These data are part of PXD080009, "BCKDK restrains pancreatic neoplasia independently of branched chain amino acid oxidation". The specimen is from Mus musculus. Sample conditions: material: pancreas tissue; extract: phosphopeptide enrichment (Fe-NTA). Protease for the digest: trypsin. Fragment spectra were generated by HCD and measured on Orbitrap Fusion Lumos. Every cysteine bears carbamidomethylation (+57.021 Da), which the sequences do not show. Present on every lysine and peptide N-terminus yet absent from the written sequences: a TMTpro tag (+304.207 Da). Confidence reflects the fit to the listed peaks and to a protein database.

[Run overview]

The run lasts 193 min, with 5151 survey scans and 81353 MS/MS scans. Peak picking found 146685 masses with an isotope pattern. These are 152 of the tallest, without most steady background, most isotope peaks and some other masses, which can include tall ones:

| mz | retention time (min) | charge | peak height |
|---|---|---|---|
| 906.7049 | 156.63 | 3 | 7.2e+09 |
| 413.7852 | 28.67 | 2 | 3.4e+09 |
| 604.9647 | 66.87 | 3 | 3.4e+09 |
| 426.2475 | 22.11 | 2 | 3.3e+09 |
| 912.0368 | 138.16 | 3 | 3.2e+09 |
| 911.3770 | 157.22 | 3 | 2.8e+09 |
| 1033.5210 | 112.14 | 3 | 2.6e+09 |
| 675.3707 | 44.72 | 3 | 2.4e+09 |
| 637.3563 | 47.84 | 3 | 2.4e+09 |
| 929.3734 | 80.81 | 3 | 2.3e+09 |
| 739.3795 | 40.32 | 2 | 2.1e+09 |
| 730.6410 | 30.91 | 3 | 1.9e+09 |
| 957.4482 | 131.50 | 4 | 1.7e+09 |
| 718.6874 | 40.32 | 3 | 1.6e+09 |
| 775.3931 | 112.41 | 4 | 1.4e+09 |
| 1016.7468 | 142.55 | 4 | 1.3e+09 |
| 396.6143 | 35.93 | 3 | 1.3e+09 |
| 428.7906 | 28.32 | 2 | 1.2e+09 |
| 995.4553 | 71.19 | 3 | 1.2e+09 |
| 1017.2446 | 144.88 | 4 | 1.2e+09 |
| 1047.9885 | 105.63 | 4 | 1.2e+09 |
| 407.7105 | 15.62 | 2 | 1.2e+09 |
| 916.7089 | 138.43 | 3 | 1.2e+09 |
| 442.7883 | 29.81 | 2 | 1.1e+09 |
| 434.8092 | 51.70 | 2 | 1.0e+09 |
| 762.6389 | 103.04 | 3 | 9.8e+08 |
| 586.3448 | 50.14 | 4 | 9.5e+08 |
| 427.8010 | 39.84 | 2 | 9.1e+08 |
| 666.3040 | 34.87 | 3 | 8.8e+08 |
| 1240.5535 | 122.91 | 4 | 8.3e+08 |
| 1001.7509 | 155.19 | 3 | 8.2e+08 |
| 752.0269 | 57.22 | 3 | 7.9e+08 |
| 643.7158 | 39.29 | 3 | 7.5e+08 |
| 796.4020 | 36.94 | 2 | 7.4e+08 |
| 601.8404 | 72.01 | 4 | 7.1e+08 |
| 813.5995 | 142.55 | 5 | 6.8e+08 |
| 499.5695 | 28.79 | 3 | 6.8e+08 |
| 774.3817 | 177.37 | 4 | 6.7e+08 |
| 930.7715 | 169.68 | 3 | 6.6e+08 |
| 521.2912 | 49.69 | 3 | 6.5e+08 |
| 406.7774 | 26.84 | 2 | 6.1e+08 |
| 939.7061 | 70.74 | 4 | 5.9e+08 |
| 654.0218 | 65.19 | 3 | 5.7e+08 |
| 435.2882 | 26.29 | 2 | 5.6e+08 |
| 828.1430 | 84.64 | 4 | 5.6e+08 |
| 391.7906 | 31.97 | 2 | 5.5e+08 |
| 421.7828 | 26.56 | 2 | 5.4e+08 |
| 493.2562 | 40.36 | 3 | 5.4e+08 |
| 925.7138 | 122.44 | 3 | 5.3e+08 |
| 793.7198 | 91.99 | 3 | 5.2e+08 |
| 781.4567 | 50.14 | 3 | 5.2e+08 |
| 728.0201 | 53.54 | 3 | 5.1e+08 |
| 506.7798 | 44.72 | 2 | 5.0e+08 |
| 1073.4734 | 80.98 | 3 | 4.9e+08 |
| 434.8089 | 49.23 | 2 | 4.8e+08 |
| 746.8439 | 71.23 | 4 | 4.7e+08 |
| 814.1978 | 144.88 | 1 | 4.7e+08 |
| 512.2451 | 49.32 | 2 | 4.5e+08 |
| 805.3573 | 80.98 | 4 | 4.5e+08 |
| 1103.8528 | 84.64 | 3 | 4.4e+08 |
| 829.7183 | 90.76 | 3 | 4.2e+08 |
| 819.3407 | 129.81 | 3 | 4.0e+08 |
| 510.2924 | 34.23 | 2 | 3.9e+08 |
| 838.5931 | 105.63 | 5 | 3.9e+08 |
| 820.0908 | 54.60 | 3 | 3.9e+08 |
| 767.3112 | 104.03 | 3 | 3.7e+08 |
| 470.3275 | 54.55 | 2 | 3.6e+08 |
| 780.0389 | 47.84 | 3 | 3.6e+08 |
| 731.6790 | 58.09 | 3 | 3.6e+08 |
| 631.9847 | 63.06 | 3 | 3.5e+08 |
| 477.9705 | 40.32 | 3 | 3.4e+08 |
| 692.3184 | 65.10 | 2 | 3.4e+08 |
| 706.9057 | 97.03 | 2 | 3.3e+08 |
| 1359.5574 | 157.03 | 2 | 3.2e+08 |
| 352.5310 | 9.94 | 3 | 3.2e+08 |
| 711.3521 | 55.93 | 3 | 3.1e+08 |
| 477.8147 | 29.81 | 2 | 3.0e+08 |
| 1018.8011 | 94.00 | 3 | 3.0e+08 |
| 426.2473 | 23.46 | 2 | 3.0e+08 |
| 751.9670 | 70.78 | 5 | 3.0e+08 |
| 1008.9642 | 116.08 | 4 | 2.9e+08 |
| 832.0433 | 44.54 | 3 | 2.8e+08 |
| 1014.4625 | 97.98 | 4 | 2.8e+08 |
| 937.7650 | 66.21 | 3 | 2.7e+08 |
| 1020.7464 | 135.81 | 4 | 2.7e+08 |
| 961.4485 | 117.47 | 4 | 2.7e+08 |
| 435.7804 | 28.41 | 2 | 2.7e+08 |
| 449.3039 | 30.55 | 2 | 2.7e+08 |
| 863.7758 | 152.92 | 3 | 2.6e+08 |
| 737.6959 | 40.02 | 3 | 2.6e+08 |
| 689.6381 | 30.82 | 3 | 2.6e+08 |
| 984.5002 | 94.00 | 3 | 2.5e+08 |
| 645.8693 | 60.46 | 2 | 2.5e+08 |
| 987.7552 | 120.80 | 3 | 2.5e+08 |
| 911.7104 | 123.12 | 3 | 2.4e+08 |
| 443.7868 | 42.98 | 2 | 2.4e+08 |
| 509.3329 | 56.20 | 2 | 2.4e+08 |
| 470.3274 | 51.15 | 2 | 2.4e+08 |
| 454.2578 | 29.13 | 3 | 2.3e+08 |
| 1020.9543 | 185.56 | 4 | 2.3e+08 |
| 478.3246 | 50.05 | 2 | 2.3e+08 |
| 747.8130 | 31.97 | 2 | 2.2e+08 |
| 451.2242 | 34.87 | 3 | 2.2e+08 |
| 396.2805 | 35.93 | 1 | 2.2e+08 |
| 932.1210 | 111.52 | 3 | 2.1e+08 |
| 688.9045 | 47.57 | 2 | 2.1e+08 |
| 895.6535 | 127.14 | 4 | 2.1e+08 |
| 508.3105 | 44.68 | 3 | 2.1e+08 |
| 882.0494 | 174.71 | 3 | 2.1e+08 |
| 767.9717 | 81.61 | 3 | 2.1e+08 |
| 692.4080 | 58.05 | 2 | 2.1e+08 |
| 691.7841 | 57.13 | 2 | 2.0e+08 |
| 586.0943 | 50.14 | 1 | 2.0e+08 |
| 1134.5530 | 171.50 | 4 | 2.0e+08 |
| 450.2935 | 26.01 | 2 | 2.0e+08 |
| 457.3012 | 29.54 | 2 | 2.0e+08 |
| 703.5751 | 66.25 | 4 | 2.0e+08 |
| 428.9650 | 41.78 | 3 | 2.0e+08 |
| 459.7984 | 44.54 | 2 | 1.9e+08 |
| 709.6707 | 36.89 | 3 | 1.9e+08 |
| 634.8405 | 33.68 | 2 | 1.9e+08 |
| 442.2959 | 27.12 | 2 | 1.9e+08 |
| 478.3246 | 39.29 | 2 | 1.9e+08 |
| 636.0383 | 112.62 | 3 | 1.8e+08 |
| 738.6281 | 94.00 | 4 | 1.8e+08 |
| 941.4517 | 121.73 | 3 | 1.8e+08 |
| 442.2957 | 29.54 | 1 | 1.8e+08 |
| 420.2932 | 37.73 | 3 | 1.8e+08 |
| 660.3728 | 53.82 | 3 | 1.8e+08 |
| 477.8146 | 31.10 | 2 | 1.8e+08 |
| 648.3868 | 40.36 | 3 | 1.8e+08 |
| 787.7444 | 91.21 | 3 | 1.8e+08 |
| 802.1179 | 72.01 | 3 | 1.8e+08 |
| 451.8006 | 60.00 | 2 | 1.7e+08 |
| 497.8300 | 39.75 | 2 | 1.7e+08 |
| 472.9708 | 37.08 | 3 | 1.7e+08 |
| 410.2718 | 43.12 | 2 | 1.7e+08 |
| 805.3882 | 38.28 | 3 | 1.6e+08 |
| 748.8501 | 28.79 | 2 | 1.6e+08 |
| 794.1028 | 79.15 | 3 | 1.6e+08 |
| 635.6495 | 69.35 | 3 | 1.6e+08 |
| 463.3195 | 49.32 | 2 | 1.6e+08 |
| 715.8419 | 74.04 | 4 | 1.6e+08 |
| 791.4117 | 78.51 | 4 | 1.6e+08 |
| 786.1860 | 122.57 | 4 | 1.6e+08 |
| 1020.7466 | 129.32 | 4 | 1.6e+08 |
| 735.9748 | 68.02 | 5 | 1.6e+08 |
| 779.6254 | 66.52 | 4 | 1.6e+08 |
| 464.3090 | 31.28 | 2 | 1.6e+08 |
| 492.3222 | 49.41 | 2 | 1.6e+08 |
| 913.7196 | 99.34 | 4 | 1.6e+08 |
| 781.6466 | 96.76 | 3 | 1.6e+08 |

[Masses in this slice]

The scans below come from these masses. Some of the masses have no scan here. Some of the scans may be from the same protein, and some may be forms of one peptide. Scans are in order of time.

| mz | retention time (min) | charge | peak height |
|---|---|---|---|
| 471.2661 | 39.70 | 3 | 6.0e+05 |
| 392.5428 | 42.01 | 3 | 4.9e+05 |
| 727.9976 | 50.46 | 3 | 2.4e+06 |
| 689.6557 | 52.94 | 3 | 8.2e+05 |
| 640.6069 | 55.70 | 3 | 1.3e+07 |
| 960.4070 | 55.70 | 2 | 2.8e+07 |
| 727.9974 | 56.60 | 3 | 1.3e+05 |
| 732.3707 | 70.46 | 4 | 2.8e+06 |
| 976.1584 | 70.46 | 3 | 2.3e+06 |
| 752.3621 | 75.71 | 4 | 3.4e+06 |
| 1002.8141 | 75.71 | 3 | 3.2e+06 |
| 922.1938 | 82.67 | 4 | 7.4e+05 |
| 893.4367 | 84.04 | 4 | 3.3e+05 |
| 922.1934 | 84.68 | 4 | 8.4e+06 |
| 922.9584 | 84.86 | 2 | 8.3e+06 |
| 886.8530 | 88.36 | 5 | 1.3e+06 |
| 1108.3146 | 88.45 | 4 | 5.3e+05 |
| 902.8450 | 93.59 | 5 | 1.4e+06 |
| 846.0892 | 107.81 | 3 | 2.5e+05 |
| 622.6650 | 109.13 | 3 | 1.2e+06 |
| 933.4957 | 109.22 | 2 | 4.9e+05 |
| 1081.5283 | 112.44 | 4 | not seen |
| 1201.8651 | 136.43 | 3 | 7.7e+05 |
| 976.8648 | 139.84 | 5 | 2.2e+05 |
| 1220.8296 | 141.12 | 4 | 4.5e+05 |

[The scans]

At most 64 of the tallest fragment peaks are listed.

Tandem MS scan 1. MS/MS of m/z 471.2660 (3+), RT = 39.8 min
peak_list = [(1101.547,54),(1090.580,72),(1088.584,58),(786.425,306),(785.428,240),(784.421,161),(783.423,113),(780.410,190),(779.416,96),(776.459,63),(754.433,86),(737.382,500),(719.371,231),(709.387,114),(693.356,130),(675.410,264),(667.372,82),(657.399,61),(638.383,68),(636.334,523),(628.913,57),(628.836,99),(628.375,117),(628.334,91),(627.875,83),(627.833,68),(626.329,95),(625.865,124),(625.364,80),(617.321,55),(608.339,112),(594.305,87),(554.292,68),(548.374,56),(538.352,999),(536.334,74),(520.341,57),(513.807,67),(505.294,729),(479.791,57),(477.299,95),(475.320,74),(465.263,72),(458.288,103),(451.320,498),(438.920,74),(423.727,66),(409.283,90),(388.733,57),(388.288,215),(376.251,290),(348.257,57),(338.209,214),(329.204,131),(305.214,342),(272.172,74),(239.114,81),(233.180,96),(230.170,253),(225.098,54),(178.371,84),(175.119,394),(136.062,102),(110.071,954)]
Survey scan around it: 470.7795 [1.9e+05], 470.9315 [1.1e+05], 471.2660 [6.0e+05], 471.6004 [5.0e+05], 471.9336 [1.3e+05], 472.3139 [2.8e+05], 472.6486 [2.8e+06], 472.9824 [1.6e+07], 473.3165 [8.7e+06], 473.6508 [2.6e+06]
Top hit: AEMTHSK (0.99)
Source protein: Epithelial cell adhesion molecule (Epcam, Q99JW5)
Marked peaks:
  110.071 imm(H)
  225.098 int(HS)
  239.114 int(TH)
  305.214 tag ion
  329.204 y3-H2O^2
  338.209 y3^2
  348.257 a1
  376.251 b1
  388.733 y4^2
  451.320 y1
  465.263 prec-H2O^3
  477.299 a2
  505.294 b2
  520.341 y2-H2O
  538.352 y2
  608.339 a3
  636.334 b3
  657.399 y3-H2O
  675.410 y3
  709.387 a4
  719.371 b4-H2O
  737.382 b4
  776.459 y4

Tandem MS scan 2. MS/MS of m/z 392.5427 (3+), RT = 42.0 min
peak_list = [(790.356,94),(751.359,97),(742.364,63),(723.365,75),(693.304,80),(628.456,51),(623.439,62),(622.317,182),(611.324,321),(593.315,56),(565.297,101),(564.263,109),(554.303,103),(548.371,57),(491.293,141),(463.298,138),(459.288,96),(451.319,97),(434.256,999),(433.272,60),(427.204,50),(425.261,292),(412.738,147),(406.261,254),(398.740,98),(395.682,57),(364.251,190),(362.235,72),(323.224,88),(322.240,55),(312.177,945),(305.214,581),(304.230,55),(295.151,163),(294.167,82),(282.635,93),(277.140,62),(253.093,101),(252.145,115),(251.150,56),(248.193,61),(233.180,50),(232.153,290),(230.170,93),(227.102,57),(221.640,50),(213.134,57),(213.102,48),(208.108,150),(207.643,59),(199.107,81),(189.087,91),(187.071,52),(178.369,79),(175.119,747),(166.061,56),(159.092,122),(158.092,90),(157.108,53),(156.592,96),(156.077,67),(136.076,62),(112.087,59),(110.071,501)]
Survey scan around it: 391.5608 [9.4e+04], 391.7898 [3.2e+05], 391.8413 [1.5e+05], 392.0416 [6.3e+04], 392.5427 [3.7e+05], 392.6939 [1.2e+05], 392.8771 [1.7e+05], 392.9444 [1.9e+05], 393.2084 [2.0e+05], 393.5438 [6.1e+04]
Top hit: EMGEIHR (0.99)
Source protein: Epithelial cell adhesion molecule (Epcam, Q99JW5)
Marked peaks:
  110.071 imm(H)
  112.087 imm(R-NH3)
  156.592 y2^2
  157.108 y1-H2O
  158.092 y1-NH3
  175.119 y1
  187.071 int(GE)
  213.134 y3^2
  251.150 int(IH)
  294.167 y2-H2O
  295.151 y2-NH3
  305.214 tag ion
  312.177 y2
  406.261 a1
  425.261 y3
  434.256 b1
  554.303 y4
  565.297 b2
  593.315 y5-H2O
  611.324 y5
  622.317 b3
  723.365 a4
  742.364 y6
  751.359 b4

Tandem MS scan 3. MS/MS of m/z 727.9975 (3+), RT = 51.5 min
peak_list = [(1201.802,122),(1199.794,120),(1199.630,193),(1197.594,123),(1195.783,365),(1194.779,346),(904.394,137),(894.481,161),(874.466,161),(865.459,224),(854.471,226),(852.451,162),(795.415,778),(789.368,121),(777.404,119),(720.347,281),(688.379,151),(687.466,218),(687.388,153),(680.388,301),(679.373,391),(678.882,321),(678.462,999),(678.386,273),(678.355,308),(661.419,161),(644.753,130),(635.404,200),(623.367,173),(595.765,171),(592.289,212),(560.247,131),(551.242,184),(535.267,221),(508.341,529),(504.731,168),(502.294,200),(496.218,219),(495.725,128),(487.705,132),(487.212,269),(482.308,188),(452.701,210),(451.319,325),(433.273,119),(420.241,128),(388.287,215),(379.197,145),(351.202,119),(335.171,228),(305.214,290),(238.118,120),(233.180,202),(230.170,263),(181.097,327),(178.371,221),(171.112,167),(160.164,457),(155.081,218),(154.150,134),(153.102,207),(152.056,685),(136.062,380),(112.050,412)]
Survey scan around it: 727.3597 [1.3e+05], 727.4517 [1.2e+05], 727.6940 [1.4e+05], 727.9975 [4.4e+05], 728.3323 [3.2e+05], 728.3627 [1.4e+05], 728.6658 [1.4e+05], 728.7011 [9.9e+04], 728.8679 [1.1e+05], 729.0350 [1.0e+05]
Top hit: DDGQS[Phospho]DSQAVDGDGK (0.95)
Source protein: Chromogranin-A (Chga, P26339)
Marked peaks:
  305.214 tag ion
  420.241 b1
  451.319 y1
  508.341 y2
  535.267 b2
  592.289 b3
  623.367 y3
  680.388 y4
  720.347 b4
  777.404 y5-H2O
  789.368 b5-H3PO4
  795.415 y5
  894.481 y6
  904.394 b6-H3PO4

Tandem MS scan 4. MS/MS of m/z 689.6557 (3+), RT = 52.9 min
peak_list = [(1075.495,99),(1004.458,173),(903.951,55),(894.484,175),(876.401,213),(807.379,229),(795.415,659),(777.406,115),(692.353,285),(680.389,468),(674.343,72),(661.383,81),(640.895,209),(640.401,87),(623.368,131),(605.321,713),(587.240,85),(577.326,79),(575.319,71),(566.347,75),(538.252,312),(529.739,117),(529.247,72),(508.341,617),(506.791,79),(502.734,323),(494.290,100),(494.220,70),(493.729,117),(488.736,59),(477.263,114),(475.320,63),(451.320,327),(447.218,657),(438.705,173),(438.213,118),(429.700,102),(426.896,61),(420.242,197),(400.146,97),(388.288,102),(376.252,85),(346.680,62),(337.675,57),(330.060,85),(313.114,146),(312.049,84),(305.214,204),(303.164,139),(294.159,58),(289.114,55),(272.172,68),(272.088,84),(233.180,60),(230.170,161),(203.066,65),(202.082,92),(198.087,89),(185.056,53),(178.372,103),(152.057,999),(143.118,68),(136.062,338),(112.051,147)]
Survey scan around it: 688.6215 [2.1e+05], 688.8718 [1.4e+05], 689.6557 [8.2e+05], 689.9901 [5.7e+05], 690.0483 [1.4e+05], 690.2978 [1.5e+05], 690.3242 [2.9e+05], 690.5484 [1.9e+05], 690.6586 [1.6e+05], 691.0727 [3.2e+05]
Against scan 3, this peptide measures about 115.03 Da lighter. Recurring here: that scan's b1, y1, y2, y3, y4, y5 and y6. Moved by the same mass: scan 3's b3 to 477.263 (b2 here), b4 to 605.321 (b3 here).
Top hit: DGQSDS[Phospho]QAVDGDGK (0.99)
Source protein: Chromogranin-A (Chga, P26339)
Marked peaks:
  185.056 int(SD-H2O)
  203.066 int(SD)
  305.214 tag ion
  420.242 b1
  451.320 y1
  477.263 b2
  508.341 y2
  577.326 a3
  605.321 b3
  623.368 y3
  674.343 b4-H2O
  680.389 y4
  692.353 b4
  777.406 y5-H2O
  795.415 y5
  807.379 b5
  876.401 b6-H3PO4
  894.484 y6
  1004.458 b7-H3PO4
  1075.495 b8-H3PO4

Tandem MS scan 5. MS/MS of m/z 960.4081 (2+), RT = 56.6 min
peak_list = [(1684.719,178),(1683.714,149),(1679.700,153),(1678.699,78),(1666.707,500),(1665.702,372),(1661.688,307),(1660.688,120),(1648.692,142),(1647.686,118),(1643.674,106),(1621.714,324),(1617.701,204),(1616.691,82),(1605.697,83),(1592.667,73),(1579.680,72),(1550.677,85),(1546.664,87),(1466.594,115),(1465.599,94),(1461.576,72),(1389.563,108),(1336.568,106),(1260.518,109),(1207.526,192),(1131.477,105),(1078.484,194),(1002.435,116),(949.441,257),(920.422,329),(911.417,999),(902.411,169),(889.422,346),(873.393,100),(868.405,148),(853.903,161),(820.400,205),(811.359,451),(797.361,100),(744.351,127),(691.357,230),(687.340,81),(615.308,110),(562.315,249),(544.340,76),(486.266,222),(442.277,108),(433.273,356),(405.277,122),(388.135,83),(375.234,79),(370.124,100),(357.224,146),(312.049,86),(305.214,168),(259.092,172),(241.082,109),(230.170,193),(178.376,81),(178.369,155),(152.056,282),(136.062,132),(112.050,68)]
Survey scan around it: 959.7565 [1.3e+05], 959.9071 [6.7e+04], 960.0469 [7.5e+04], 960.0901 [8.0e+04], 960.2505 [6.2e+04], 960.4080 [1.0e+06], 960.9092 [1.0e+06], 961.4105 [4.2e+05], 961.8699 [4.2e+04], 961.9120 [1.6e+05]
Top hit: QEEEEEEEERLS[Phospho] (0.99)
Source protein: Chromogranin-A (Chga, P26339)
Marked peaks:
  241.082 int(EE-H2O)
  259.092 int(EE)
  305.214 tag ion
  357.224 y3-H3PO4
  370.124 int(EEE-H2O)
  388.135 int(EEE)
  405.277 a1
  433.273 b1
  486.266 y4-H3PO4
  562.315 b2
  615.308 y5-H3PO4
  691.357 b3
  744.351 y6-H3PO4
  811.359 b10^2
  820.400 b4
  873.393 y7-H3PO4
  911.417 prec-H3PO4^2
  949.441 b5
  1002.435 y8-H3PO4
  1078.484 b6
  1131.477 y9-H3PO4
  1207.526 b7
  1260.518 y10-H3PO4
  1336.568 b8
  1389.563 y11-H3PO4
  1465.599 b9
  1466.594 b9 13C
  1621.714 b10

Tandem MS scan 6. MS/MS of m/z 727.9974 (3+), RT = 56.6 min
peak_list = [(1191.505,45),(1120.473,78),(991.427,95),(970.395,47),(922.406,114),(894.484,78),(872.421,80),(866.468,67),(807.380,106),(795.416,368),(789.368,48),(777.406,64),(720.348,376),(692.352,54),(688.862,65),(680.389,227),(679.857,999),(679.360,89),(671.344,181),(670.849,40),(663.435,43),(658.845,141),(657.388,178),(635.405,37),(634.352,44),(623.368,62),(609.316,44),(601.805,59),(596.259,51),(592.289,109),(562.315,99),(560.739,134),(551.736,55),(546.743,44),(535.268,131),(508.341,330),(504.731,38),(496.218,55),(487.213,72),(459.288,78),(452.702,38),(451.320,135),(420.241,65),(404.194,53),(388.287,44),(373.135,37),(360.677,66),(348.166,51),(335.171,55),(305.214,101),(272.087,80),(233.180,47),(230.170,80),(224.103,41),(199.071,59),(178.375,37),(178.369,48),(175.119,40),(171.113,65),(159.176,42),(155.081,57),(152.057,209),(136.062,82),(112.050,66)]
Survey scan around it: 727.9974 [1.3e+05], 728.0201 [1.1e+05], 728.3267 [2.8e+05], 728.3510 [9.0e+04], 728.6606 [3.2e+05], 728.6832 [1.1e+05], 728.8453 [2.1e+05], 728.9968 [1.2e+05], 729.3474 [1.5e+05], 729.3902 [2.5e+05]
Same precursor as scan 3, but 5 min later. A modification may sit on another residue here, which would move the fragments between the two sites. Shared peaks include scan 3's b3, b4, y1, y2, y3, y4, y5 and y6.
Top hit: DDGQSDS[Phospho]QAVDGDGK (0.99)
Source protein: Chromogranin-A (Chga, P26339)
Marked peaks:
  305.214 tag ion
  420.241 b1
  451.320 y1
  508.341 y2
  535.268 b2
  592.289 b3
  623.368 y3
  680.389 y4
  692.352 a4
  720.348 b4
  777.406 y5-H2O
  789.368 b5-H2O
  795.416 y5
  807.380 b5
  894.484 y6
  922.406 b6
  991.427 b7-H3PO4

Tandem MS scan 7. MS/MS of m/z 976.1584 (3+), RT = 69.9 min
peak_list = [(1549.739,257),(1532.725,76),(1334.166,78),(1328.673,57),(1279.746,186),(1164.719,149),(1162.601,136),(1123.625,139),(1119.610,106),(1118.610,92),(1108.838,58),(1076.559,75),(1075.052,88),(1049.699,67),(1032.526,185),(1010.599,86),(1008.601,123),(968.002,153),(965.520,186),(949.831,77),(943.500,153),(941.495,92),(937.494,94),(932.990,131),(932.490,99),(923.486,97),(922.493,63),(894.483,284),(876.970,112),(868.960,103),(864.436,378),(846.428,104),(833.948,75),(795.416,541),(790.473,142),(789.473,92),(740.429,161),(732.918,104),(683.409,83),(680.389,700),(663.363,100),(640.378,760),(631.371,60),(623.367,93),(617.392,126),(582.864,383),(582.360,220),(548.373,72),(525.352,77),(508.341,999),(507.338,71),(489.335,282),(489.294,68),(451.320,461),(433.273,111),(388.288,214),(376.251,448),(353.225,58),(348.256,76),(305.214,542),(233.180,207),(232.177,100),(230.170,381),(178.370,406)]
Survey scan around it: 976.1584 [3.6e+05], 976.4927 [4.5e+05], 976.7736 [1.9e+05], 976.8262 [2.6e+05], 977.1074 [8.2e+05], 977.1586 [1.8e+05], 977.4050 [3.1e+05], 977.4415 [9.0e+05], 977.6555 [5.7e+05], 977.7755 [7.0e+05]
Compared with scan 3, this peptide measures about 744.48 Da heavier. The peaks in common include that scan's y1, y2, y3, y4, y5 and y6. Moved by the same mass: scan 3's b1 to 1164.719 (b5 here), b2 to 1279.746 (b6 here).
Top hit: AIQKDDGQSDS[Phospho]QAVDGDGK (0.95)
Source protein: Chromogranin-A (Chga, P26339)
Marked peaks:
  305.214 tag ion
  348.256 a1
  376.251 b1
  451.320 y1
  489.335 b2
  508.341 y2
  525.352 b4^2
  582.864 b5^2
  617.392 b3
  623.367 y3
  631.371 b6-H2O^2
  640.378 b6^2
  663.363 y4-NH3
  680.389 y4
  732.918 b8^2
  789.473 int(IQKD)
  795.416 y5
  833.948 b10^2
  894.483 y6
  932.490 b12-H3PO4^2
  932.990 b12-H3PO4^2 13C
  943.500 prec-H3PO4^3
  965.520 y7
  968.002 b13-H3PO4^2
  1049.699 b4
  1075.052 b15-H3PO4^2
  1076.559 y8-NH3
  1162.601 y9-H3PO4
  1164.719 b5
  1279.746 b6
  1549.739 y13-H3PO4

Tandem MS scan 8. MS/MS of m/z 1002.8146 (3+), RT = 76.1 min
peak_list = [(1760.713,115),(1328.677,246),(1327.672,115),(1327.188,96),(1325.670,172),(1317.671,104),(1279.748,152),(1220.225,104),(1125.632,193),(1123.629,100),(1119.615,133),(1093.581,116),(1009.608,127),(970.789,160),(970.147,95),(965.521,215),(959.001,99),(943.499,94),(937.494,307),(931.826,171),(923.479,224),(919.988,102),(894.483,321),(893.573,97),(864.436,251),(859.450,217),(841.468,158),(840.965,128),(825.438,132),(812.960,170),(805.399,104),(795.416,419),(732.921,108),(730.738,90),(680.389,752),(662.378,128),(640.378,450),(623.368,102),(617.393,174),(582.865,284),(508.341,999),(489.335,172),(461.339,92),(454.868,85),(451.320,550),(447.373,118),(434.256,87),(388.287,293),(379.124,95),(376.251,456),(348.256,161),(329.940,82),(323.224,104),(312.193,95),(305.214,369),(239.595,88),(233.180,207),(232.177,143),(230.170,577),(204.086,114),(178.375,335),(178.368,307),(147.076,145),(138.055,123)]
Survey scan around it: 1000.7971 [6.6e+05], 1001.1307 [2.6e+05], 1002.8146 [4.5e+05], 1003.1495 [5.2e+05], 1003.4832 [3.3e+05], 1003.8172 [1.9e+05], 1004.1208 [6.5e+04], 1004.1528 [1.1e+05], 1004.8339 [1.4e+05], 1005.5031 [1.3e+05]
Against scan 7, the neutral mass is about 79.97 Da heavier. Shared peaks include scan 7's b8^2, y1, y2, y3, y4, y5, y6 and y7.
Top hit: AIQKDDGQS[Phospho]DS[Phospho]QAVDGDGK (0.99)
Source protein: Chromogranin-A (Chga, P26339)
Marked peaks:
  305.214 tag ion
  348.256 a1
  376.251 b1
  451.320 y1
  461.339 a2
  489.335 b2
  508.341 y2
  582.865 b5^2
  617.393 b3
  623.368 y3
  640.378 b6^2
  662.378 y4-H2O
  680.389 y4
  732.921 b8^2
  795.416 y5
  894.483 y6
  965.521 y7
  970.147 prec-H3PO4^3
  1093.581 y8
  1279.748 b6

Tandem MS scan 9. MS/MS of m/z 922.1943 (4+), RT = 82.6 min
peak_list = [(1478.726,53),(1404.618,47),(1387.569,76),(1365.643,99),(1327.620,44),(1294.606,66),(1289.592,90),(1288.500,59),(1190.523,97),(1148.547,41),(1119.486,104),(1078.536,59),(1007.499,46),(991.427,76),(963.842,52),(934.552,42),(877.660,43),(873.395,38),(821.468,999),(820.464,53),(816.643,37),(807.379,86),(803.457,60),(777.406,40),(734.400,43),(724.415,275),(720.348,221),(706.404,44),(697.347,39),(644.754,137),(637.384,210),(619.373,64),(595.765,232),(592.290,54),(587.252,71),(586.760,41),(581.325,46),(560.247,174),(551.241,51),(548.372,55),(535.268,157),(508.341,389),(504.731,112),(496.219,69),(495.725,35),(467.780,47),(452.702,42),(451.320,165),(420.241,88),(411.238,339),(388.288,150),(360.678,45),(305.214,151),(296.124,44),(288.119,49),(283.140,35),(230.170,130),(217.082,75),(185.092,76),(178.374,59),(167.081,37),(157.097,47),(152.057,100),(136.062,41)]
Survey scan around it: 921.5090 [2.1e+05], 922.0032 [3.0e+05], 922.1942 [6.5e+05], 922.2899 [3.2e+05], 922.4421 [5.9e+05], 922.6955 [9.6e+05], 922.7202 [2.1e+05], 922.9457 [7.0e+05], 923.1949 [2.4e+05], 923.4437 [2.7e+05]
Relative to scan 3, the neutral mass is about 1503.78 Da heavier. Recurring here: that scan's b1, b2, b3, b4, y1 and y2.
Top hit: DDGQSDS[Phospho]QAVDGDGKTEASEALPSEGK (0.70); or DDGQS[Phospho]DSQAVDGDGKTEASEALPSEGK (0.30)
The fragments leave the site open.
Source protein: Chromogranin-A (Chga, P26339)
Marked peaks (best match):
  157.097 int(PS-CO)
  167.081 int(PS-H2O)
  185.092 int(PS)
  217.082 int(SE)
  288.119 int(EAS)
  305.214 tag ion
  411.238 y5^2
  420.241 b1
  451.320 y1
  467.780 y6^2
  508.341 y2
  535.268 b2
  592.290 b3
  619.373 y3-H2O
  637.384 y3
  706.404 y4-H2O
  720.348 b4
  724.415 y4
  803.457 y5-H2O
  807.379 b5
  821.468 y5
  934.552 y6
  991.427 b7-H3PO4
  1119.486 b8-H3PO4
  1148.547 b17-H3PO4^2
  1190.523 b9-H3PO4
  1288.500 b9
  1289.592 b10-H3PO4
  1327.620 b21-H3PO4^2
  1387.569 b10
  1404.618 b11-H3PO4

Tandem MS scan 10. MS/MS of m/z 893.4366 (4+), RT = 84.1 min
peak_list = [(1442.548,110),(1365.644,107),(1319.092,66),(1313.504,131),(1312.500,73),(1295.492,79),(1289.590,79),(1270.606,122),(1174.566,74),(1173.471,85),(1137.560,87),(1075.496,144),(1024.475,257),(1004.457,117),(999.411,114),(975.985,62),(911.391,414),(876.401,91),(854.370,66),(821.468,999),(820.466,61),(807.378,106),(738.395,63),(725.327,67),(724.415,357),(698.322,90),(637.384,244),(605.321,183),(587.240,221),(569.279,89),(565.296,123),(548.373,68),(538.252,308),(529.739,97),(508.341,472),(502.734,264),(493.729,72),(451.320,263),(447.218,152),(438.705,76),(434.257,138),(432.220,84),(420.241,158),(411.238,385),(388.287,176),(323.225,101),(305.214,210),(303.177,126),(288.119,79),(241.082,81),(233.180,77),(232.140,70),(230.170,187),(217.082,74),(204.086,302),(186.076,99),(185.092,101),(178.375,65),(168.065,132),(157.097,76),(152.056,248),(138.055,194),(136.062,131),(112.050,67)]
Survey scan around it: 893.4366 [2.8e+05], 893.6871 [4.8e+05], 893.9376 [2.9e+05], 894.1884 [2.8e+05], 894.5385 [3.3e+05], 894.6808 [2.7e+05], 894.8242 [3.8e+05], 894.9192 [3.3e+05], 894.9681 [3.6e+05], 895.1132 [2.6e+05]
Compared with scan 4, the neutral mass is about 1503.77 Da heavier. Recurring here: scan 4's b1, b3, b5, y1 and y2.
Top hit: DGQSDS[Phospho]QAVDGDGKTEASEALPSEGK (0.90); or DGQS[Phospho]DSQAVDGDGKTEASEALPSEGK (0.10)
The fragments leave the site open.
Source protein: Chromogranin-A (Chga, P26339)
Marked peaks (best match):
  288.119 int(EAS)
  305.214 tag ion
  411.238 y5^2
  420.241 b1
  451.320 y1
  508.341 y2
  605.321 b3
  637.384 y3
  724.415 y4
  807.378 b5
  821.468 y5
  876.401 b6-H3PO4
  975.985 b14-H3PO4^2
  1004.457 b7-H3PO4
  1075.496 b15^2
  1173.471 b8
  1174.566 b9-H3PO4
  1289.590 b10-H3PO4
  1319.092 b20^2

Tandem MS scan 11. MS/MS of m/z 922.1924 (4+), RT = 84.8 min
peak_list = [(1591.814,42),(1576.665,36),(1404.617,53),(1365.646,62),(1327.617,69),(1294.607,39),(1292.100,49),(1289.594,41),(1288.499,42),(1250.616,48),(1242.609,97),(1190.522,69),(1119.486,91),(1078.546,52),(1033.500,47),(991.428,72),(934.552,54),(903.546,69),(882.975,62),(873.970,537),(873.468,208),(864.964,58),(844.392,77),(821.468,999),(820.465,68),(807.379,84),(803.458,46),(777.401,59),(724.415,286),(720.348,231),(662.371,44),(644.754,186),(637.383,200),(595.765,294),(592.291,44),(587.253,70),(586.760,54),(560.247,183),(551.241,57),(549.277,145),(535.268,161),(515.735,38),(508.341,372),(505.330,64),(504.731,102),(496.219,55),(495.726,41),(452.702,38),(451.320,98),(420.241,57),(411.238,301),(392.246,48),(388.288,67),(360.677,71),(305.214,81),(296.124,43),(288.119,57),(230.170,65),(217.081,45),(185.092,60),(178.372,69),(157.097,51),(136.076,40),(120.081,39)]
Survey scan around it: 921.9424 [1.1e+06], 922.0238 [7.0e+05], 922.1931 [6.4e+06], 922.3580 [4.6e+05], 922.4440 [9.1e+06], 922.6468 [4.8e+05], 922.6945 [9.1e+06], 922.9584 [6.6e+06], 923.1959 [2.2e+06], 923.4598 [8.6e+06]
Compared with scan 10, the neutral mass is about 115.02 Da heavier. The peaks in common include that scan's b1, y1, y2, y3, y4, y5 and y5^2. Shifted by that mass: scan 10's b3 to 720.348 (b4 here), b8 to 1288.499 (b9 here).
Top hit: DDGQSDS[Phospho]QAVDGDGKTEASEALPSEGK (0.70); or DDGQS[Phospho]DSQAVDGDGKTEASEALPSEGK (0.25)
The fragments leave the site open.
Source protein: Chromogranin-A (Chga, P26339)
Marked peaks (best match):
  157.097 int(PS-CO)
  185.092 int(PS)
  217.081 int(SE)
  288.119 int(EAS)
  305.214 tag ion
  392.246 a1
  411.238 y5^2
  420.241 b1
  451.320 y1
  508.341 y2
  535.268 b2
  592.291 b3
  637.383 y3
  720.348 b4
  724.415 y4
  803.458 y5-H2O
  807.379 b5
  821.468 y5
  934.552 y6
  991.428 b7-H3PO4
  1033.500 b15-H3PO4^2
  1119.486 b8-H3PO4
  1190.522 b9-H3PO4
  1288.499 b9
  1289.594 b10-H3PO4
  1292.100 b20-H3PO4^2
  1327.617 b21-H3PO4^2
  1404.617 b11-H3PO4
  1576.665 b13-H3PO4

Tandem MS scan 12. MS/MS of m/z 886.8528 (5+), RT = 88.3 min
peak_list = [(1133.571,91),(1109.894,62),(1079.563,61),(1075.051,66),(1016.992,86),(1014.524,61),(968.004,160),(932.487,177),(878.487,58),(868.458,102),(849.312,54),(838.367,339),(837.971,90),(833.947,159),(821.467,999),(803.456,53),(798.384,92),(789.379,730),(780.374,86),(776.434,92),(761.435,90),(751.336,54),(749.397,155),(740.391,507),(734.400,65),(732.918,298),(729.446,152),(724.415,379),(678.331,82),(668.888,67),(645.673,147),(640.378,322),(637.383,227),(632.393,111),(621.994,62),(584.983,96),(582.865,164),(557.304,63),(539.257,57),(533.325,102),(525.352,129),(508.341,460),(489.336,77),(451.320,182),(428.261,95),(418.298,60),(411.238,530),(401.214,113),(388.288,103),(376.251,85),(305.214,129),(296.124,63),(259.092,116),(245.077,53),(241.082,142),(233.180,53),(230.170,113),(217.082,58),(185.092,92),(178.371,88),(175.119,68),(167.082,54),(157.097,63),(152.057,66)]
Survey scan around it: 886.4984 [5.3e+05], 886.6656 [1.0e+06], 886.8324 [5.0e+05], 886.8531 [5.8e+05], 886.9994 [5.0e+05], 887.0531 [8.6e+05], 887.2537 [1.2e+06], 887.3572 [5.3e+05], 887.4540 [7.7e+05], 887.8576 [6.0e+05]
Against scan 10, this peptide measures about 859.51 Da heavier. Shared peaks include that scan's y1, y2, y3, y4, y5 and y5^2.
Top hit: AIQKDDGQSDS[Phospho]QAVDGDGKTEASEALPSEGK (0.98)
Source protein: Chromogranin-A (Chga, P26339)
Marked peaks:
  157.097 int(PS-CO)
  167.082 int(PS-H2O)
  185.092 int(PS)
  217.082 int(SE)
  305.214 tag ion
  376.251 b1
  411.238 y5^2
  451.320 y1
  489.336 b2
  508.341 y2
  525.352 b4^2
  582.865 b5^2
  637.383 y3
  640.378 b6^2
  668.888 b7^2
  724.415 y4
  732.918 b8^2
  776.434 b9^2
  803.456 y5-H2O
  821.467 y5
  833.947 b10^2
  868.458 b11-H3PO4^2
  932.487 b12-H3PO4^2
  968.004 b13-H3PO4^2
  1016.992 b13^2
  1075.051 b15-H3PO4^2

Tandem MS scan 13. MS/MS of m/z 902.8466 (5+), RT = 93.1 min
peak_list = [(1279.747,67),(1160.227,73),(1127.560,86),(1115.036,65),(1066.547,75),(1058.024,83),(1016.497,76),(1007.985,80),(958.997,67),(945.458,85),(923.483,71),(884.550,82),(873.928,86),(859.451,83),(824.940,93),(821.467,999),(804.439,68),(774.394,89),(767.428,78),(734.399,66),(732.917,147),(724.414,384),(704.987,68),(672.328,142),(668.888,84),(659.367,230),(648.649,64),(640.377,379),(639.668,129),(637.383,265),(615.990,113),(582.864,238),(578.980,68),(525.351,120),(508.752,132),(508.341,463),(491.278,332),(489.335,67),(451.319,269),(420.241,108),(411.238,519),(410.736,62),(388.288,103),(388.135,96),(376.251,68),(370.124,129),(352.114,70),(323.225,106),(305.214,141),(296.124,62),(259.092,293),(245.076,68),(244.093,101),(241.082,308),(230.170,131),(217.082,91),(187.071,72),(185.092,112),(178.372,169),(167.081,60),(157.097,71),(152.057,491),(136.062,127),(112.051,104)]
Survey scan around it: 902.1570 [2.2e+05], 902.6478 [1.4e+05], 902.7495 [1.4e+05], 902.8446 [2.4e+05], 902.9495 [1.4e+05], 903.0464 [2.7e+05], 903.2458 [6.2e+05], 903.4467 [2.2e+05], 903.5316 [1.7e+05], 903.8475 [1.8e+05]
Compared with scan 12, this peptide measures about 79.97 Da heavier. The peaks in common include scan 12's b7^2, b8^2, y1, y2, y3, y4, y5 and y5^2. Moved by the same mass, divided by the ion's charge: that scan's b10^2 to 873.928.
Top hit: AIQKDDGQS[Phospho]DS[Phospho]QAVDGDGKTEASEALPSEGK (0.90); or AIQKDDGQS[Phospho]DSQAVDGDGKTEAS[Phospho]EALPSEGK (0.05)
The fragments leave the site open.
Source protein: Chromogranin-A (Chga, P26339)
Marked peaks (best match):
  157.097 int(PS-CO)
  167.081 int(PS-H2O)
  185.092 int(PS)
  187.071 int(EG)
  217.082 int(SE)
  305.214 tag ion
  376.251 b1
  411.238 y5^2
  451.319 y1
  489.335 b2
  508.341 y2
  525.351 b4^2
  582.864 b5^2
  637.383 y3
  640.377 b6^2
  668.888 b7^2
  724.414 y4
  732.917 b8^2
  767.428 b9-H3PO4^2
  804.439 y5-NH3
  821.467 y5
  824.940 b10-H3PO4^2
  873.928 b10^2
  1007.985 b13-H3PO4^2
  1115.036 b15-H3PO4^2
  1279.747 b6

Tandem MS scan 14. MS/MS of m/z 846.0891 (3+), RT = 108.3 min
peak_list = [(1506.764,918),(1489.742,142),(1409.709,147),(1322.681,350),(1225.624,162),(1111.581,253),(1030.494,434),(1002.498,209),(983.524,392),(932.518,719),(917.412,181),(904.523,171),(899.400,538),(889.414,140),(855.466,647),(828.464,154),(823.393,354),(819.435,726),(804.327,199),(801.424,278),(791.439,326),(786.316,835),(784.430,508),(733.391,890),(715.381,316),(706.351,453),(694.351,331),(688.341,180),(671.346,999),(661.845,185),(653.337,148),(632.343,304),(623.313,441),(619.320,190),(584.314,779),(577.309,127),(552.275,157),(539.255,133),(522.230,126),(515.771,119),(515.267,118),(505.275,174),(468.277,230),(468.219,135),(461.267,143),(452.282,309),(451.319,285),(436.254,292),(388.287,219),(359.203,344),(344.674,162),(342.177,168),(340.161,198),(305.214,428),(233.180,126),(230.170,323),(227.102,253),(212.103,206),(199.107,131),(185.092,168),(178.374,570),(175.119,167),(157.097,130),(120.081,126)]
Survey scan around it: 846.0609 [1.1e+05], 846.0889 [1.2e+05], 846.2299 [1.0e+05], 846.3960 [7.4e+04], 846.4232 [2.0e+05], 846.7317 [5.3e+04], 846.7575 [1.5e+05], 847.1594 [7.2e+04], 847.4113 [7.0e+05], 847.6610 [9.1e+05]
Top hit: MS[Phospho]GGSLIPSPNQQALSPQPSR (0.99)
Source protein: Mitochondrial antiviral-signaling protein (Mavs, Q8VCF0)
Marked peaks:
  157.097 int(PS-CO)
  175.119 y1
  185.092 int(PS)
  212.103 int(PN)
  305.214 tag ion
  340.161 int(PNQ)
  342.177 y3-NH3
  359.203 y3
  436.254 b1
  468.219 int(PNQQ)
  505.275 b2-H3PO4
  539.255 int(PNQQA)
  584.314 y5
  619.320 b4-H3PO4
  653.337 y6-H2O
  661.845 y12^2
  671.346 y6
  706.351 b5-H3PO4
  784.430 y7
  786.316 b5-H2O
  801.424 y15-H2O^2
  804.327 b5
  819.435 b6-H3PO4
  855.466 y8
  889.414 a6
  899.400 b6-H2O
  917.412 b6
  932.518 b7-H3PO4
  983.524 y9
  1002.498 a7
  1030.494 b7
  1111.581 y10
  1225.624 y11
  1322.681 y12
  1409.709 y13
  1489.742 y14-NH3
  1506.764 y14

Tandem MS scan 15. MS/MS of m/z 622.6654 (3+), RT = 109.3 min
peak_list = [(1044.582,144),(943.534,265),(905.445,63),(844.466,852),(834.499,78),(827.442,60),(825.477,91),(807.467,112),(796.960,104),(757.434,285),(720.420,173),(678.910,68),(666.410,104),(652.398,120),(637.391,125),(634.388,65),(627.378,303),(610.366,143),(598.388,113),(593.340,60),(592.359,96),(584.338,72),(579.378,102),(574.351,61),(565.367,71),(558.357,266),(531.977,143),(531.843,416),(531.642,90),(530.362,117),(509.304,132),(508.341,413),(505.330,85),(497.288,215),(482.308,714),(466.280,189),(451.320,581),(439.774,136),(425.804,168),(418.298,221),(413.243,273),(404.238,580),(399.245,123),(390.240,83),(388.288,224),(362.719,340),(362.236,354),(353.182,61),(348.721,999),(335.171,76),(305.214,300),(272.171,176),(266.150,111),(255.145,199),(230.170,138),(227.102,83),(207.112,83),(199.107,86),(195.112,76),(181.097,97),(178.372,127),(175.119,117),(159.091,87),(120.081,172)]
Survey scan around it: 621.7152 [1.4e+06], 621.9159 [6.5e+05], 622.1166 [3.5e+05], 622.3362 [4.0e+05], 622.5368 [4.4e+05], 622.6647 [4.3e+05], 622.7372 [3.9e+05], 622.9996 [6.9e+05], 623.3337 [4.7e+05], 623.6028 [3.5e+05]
Top hit: GPVS[Phospho]PTVSFQPLPR (0.99)
Source protein: Mitochondrial antiviral-signaling protein (Mavs, Q8VCF0)
Marked peaks:
  120.081 imm(F)
  175.119 y1
  255.145 y2-NH3
  272.171 y2
  305.214 tag ion
  362.236 b1
  482.308 y4
  530.362 a3
  558.357 b3
  593.340 y5-NH3
  610.366 y5
  627.378 b4-H3PO4
  757.434 y6
  825.477 b6-H3PO4
  827.442 y7-NH3
  844.466 y7
  905.445 b6-H2O
  943.534 y8
  1044.582 y9

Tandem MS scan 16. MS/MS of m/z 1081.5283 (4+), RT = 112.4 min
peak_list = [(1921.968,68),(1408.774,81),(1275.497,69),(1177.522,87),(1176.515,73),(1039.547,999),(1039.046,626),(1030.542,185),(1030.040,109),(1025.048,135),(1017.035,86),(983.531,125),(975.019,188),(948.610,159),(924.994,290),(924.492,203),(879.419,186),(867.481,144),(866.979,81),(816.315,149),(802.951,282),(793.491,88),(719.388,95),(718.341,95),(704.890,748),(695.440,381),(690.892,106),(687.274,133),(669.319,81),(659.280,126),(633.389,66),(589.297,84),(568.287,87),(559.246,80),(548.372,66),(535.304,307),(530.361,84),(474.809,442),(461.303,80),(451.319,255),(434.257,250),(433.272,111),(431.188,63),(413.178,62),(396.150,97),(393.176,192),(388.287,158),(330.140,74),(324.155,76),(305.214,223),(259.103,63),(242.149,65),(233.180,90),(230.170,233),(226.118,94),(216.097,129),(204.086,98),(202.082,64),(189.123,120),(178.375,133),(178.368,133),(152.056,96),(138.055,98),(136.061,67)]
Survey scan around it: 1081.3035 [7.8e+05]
Top hit: ETPSCPKPVQDTQPPES[Phospho]PVENSEQLLQTNSGAVA (0.55); or ETPSCPKPVQDTQPPESPVENSEQLLQTNS[Phospho]GAVA (0.15); or ETPSCPKPVQDTQPPESPVENS[Phospho]EQLLQTNSGAVA (0.10); or ETPSCPKPVQDTQPPESPVENSEQLLQT[Phospho]NSGAVA (0.10)
The fragments leave the site open.
Source protein: Mitochondrial antiviral-signaling protein (Mavs, Q8VCF0)
Marked peaks (best match):
  189.123 y2
  216.097 int(SGA)
  242.149 y3-H2O
  259.103 int(NSG)
  305.214 tag ion
  324.155 int(PPE)
  330.140 int(NSGA)
  431.188 int(QTNS)
  434.257 b1
  535.304 b2
  669.319 int(PVQDTQ)
  687.274 int(PPES[Phospho]PV)
  704.890 b7^2
  719.388 b4
  802.951 b9^2
  866.979 b10^2
  867.481 b10^2 13C
  879.419 b5
  924.492 b11^2
  924.994 b11^2 13C
  975.019 b12^2
  1030.040 b13-H2O^2
  1030.542 b13-NH3^2
  1039.046 b13^2
  1039.547 b13^2 13C
  1408.774 b7

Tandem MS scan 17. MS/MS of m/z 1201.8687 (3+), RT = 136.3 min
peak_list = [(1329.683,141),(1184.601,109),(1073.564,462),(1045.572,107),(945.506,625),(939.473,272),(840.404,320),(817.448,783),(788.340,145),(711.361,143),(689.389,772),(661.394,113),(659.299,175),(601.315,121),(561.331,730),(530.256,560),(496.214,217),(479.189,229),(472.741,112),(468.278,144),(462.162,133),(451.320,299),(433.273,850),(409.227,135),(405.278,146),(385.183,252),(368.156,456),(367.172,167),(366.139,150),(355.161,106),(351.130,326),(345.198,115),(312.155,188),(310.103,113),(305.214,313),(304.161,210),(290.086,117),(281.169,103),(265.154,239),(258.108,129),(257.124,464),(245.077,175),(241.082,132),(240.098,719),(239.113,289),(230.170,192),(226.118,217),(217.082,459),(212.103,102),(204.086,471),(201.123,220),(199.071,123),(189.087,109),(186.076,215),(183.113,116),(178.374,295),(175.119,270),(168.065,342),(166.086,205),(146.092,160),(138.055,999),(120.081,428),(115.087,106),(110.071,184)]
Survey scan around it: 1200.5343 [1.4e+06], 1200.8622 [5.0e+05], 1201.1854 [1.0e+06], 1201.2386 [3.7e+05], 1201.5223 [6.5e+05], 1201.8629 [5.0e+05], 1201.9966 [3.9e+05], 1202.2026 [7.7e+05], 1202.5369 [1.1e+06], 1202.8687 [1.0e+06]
Top hit: QQQQQQQQQQQEQQHS[Phospho]SFEDELSEVF (0.30); or QQQQQQQQQQQEQQHSSFEDELS[Phospho]EVF (0.30); or QQQQQQQQQQQEQQHSS[Phospho]FEDELSEVF (0.25)
The fragments leave the site open.
Source protein: Chromogranin-A (Chga, P26339)
Marked peaks (best match):
  110.071 imm(H)
  120.081 imm(F)
  166.086 y1
  265.154 y2
  305.214 tag ion
  385.183 int(QQQ)
  405.278 a1
  433.273 b1
  561.331 b2
  661.394 a3
  689.389 b3
  817.448 b4
  945.506 b5
  1045.572 a6
  1073.564 b6
  1184.601 b7-NH3
  1329.683 b8

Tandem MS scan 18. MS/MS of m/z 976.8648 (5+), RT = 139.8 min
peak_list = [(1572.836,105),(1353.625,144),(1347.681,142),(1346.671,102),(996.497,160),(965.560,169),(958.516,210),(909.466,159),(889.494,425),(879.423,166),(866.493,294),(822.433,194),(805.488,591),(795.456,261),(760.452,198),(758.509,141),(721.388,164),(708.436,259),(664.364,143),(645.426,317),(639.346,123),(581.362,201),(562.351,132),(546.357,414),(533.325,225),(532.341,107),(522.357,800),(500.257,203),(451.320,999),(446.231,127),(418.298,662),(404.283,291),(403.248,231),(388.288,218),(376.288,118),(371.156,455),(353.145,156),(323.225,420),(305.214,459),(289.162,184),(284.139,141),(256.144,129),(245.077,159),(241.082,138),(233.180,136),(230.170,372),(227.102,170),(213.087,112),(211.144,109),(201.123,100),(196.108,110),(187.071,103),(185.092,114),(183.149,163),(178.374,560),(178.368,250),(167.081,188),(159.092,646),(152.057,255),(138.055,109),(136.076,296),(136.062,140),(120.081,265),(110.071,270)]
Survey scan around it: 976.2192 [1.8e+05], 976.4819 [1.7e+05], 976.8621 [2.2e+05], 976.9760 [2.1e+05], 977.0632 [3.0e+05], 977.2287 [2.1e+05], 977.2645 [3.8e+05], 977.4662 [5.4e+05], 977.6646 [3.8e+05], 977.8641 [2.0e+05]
Top hit: IQVDESPSADLLGSPEPLATQQPQEEEEHCAS[Phospho]SMPWAK (0.35); or IQVDESPSADLLGSPEPLATQQPQEEEEHCASS[Phospho]MPWAK (0.30); or IQVDESPSADLLGS[Phospho]PEPLATQQPQEEEEHCASSMPWAK (0.20); or something unlisted (0.15)
The fragments leave the site open.
Source protein: Mitochondrial antiviral-signaling protein (Mavs, Q8VCF0)
Marked peaks (best match):
  110.071 imm(H)
  159.092 imm(W)
  305.214 tag ion
  371.156 int(PSAD)
  403.248 y4^2
  418.298 b1
  451.320 y1
  522.357 y2
  546.357 b2
  639.346 int(PLATQQ)
  645.426 b3
  708.436 y3
  760.452 b4
  805.488 y4
  889.494 b5
  958.516 b6-H2O
  1346.671 b10
  1347.681 b10 13C
  1572.836 b12

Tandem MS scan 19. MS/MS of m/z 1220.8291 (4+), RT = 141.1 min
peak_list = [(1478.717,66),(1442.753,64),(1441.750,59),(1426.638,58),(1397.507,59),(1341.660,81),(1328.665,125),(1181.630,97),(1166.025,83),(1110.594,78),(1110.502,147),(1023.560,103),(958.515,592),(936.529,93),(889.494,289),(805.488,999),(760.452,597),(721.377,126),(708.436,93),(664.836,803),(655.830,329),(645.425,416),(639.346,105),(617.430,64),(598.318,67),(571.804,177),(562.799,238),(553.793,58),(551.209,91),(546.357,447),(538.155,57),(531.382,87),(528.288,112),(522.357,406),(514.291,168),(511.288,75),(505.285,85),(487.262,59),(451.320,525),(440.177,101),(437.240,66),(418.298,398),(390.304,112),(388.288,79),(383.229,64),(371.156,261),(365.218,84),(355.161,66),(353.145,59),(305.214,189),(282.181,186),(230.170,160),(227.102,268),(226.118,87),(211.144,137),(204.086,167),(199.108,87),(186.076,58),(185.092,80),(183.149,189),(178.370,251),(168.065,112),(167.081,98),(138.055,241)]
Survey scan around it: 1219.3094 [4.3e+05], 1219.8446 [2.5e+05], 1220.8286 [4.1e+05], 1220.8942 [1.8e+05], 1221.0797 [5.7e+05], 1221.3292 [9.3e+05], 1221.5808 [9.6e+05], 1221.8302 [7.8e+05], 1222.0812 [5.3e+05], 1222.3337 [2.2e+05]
Top hit: IQVDES[Phospho]PSADLLGSPEPLATQQPQEEEEHCASSMPWAK (0.99)
Source protein: Mitochondrial antiviral-signaling protein (Mavs, Q8VCF0)
Marked peaks:
  167.081 int(PS-H2O)
  183.149 int(PL-CO)
  185.092 int(PS)
  199.108 int(PE-CO)
  211.144 int(PL)
  226.118 int(QP)
  227.102 int(PE)
  282.181 int(PLA)
  305.214 tag ion
  355.161 int(PQE)
  371.156 int(PSAD)
  383.229 int(PLAT)
  390.304 a1
  418.298 b1
  437.240 int(PEPL)
  451.320 y1
  511.288 int(PLATQ)
  522.357 y2
  546.357 b2
  617.430 a3
  639.346 int(PLATQQ)
  645.425 b3
  708.436 y3
  760.452 b4
  805.488 y4
  889.494 b5
  936.529 y5
  958.515 b6-H3PO4
  1023.560 y6
  1110.502 y16^2
  1110.594 y7
  1166.025 y17-NH3^2
  1181.630 y8
  1328.665 b10-H3PO4
  1341.660 y9
  1426.638 b10
  1441.750 b11-H3PO4
  1442.753 b11-H3PO4 13C
  1478.717 y10

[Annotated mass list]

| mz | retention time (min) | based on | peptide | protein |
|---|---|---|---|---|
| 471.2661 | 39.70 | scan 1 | AEMTHSK | Epcam |
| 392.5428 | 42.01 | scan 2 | EMGEIHR | Epcam |
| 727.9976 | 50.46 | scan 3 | DDGQS[Phospho]DSQAVDGDGK | Chga |
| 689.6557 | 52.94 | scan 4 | DGQSDS[Phospho]QAVDGDGK | Chga |
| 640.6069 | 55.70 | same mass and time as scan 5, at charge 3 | QEEEEEEEERLS[Phospho] | Chga |
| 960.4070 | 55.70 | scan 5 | QEEEEEEEERLS[Phospho] | Chga |
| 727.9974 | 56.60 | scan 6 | DDGQSDS[Phospho]QAVDGDGK | Chga |
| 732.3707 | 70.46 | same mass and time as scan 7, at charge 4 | AIQKDDGQSDS[Phospho]QAVDGDGK | Chga |
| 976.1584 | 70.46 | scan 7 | AIQKDDGQSDS[Phospho]QAVDGDGK | Chga |
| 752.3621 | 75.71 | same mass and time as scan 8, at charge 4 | AIQKDDGQS[Phospho]DS[Phospho]QAVDGDGK | Chga |
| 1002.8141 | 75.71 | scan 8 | AIQKDDGQS[Phospho]DS[Phospho]QAVDGDGK | Chga |
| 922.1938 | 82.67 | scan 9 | DDGQSDS[Phospho]QAVDGDGKTEASEALPSEGK (site uncertain) | Chga |
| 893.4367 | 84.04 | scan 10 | DGQSDS[Phospho]QAVDGDGKTEASEALPSEGK (site uncertain) | Chga |
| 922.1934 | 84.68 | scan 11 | DDGQSDS[Phospho]QAVDGDGKTEASEALPSEGK (site uncertain) | Chga |
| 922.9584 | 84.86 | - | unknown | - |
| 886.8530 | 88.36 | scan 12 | AIQKDDGQSDS[Phospho]QAVDGDGKTEASEALPSEGK | Chga |
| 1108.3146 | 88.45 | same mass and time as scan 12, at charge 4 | AIQKDDGQSDS[Phospho]QAVDGDGKTEASEALPSEGK | Chga |
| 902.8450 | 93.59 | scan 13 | AIQKDDGQS[Phospho]DS[Phospho]QAVDGDGKTEASEALPSEGK (site uncertain) | Chga |
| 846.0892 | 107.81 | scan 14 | MS[Phospho]GGSLIPSPNQQALSPQPSR | Mavs |
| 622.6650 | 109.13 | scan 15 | GPVS[Phospho]PTVSFQPLPR | Mavs |
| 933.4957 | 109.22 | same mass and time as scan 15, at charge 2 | GPVS[Phospho]PTVSFQPLPR | Mavs |
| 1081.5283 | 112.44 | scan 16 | ETPSCPKPVQDTQPPES[Phospho]PVENSEQLLQTNSGAVA (site uncertain) | Mavs |
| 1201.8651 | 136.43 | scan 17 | QQQQQQQQQQQEQQHS[Phospho]SFEDELSEVF (site uncertain) | Chga |
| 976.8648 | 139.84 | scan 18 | IQVDESPSADLLGSPEPLATQQPQEEEEHCAS[Phospho]SMPWAK (site uncertain) | Mavs |
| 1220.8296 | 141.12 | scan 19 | IQVDES[Phospho]PSADLLGSPEPLATQQPQEEEEHCASSMPWAK | Mavs |

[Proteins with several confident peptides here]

- Scans 1 and 2: 2 peptides of Epithelial cell adhesion molecule (Epcam, Q99JW5). These scans cover residues 71-77 and 305-311 of its 315 residues.
- Scans 3, 4, 5, 6, 7, 8, 9, 10, 11, 12, 13 and 17: 8 peptides of Chromogranin-A (Chga, P26339). These scans cover residues 103-128, 272-302 and 339-350 of its 463 residues.
- Scans 14, 15, 16, 18 and 19: 4 peptides of Mitochondrial antiviral-signaling protein (Mavs, Q8VCF0). These scans cover residues 136-169, 171-191, 217-230 and 441-478 of its 503 residues.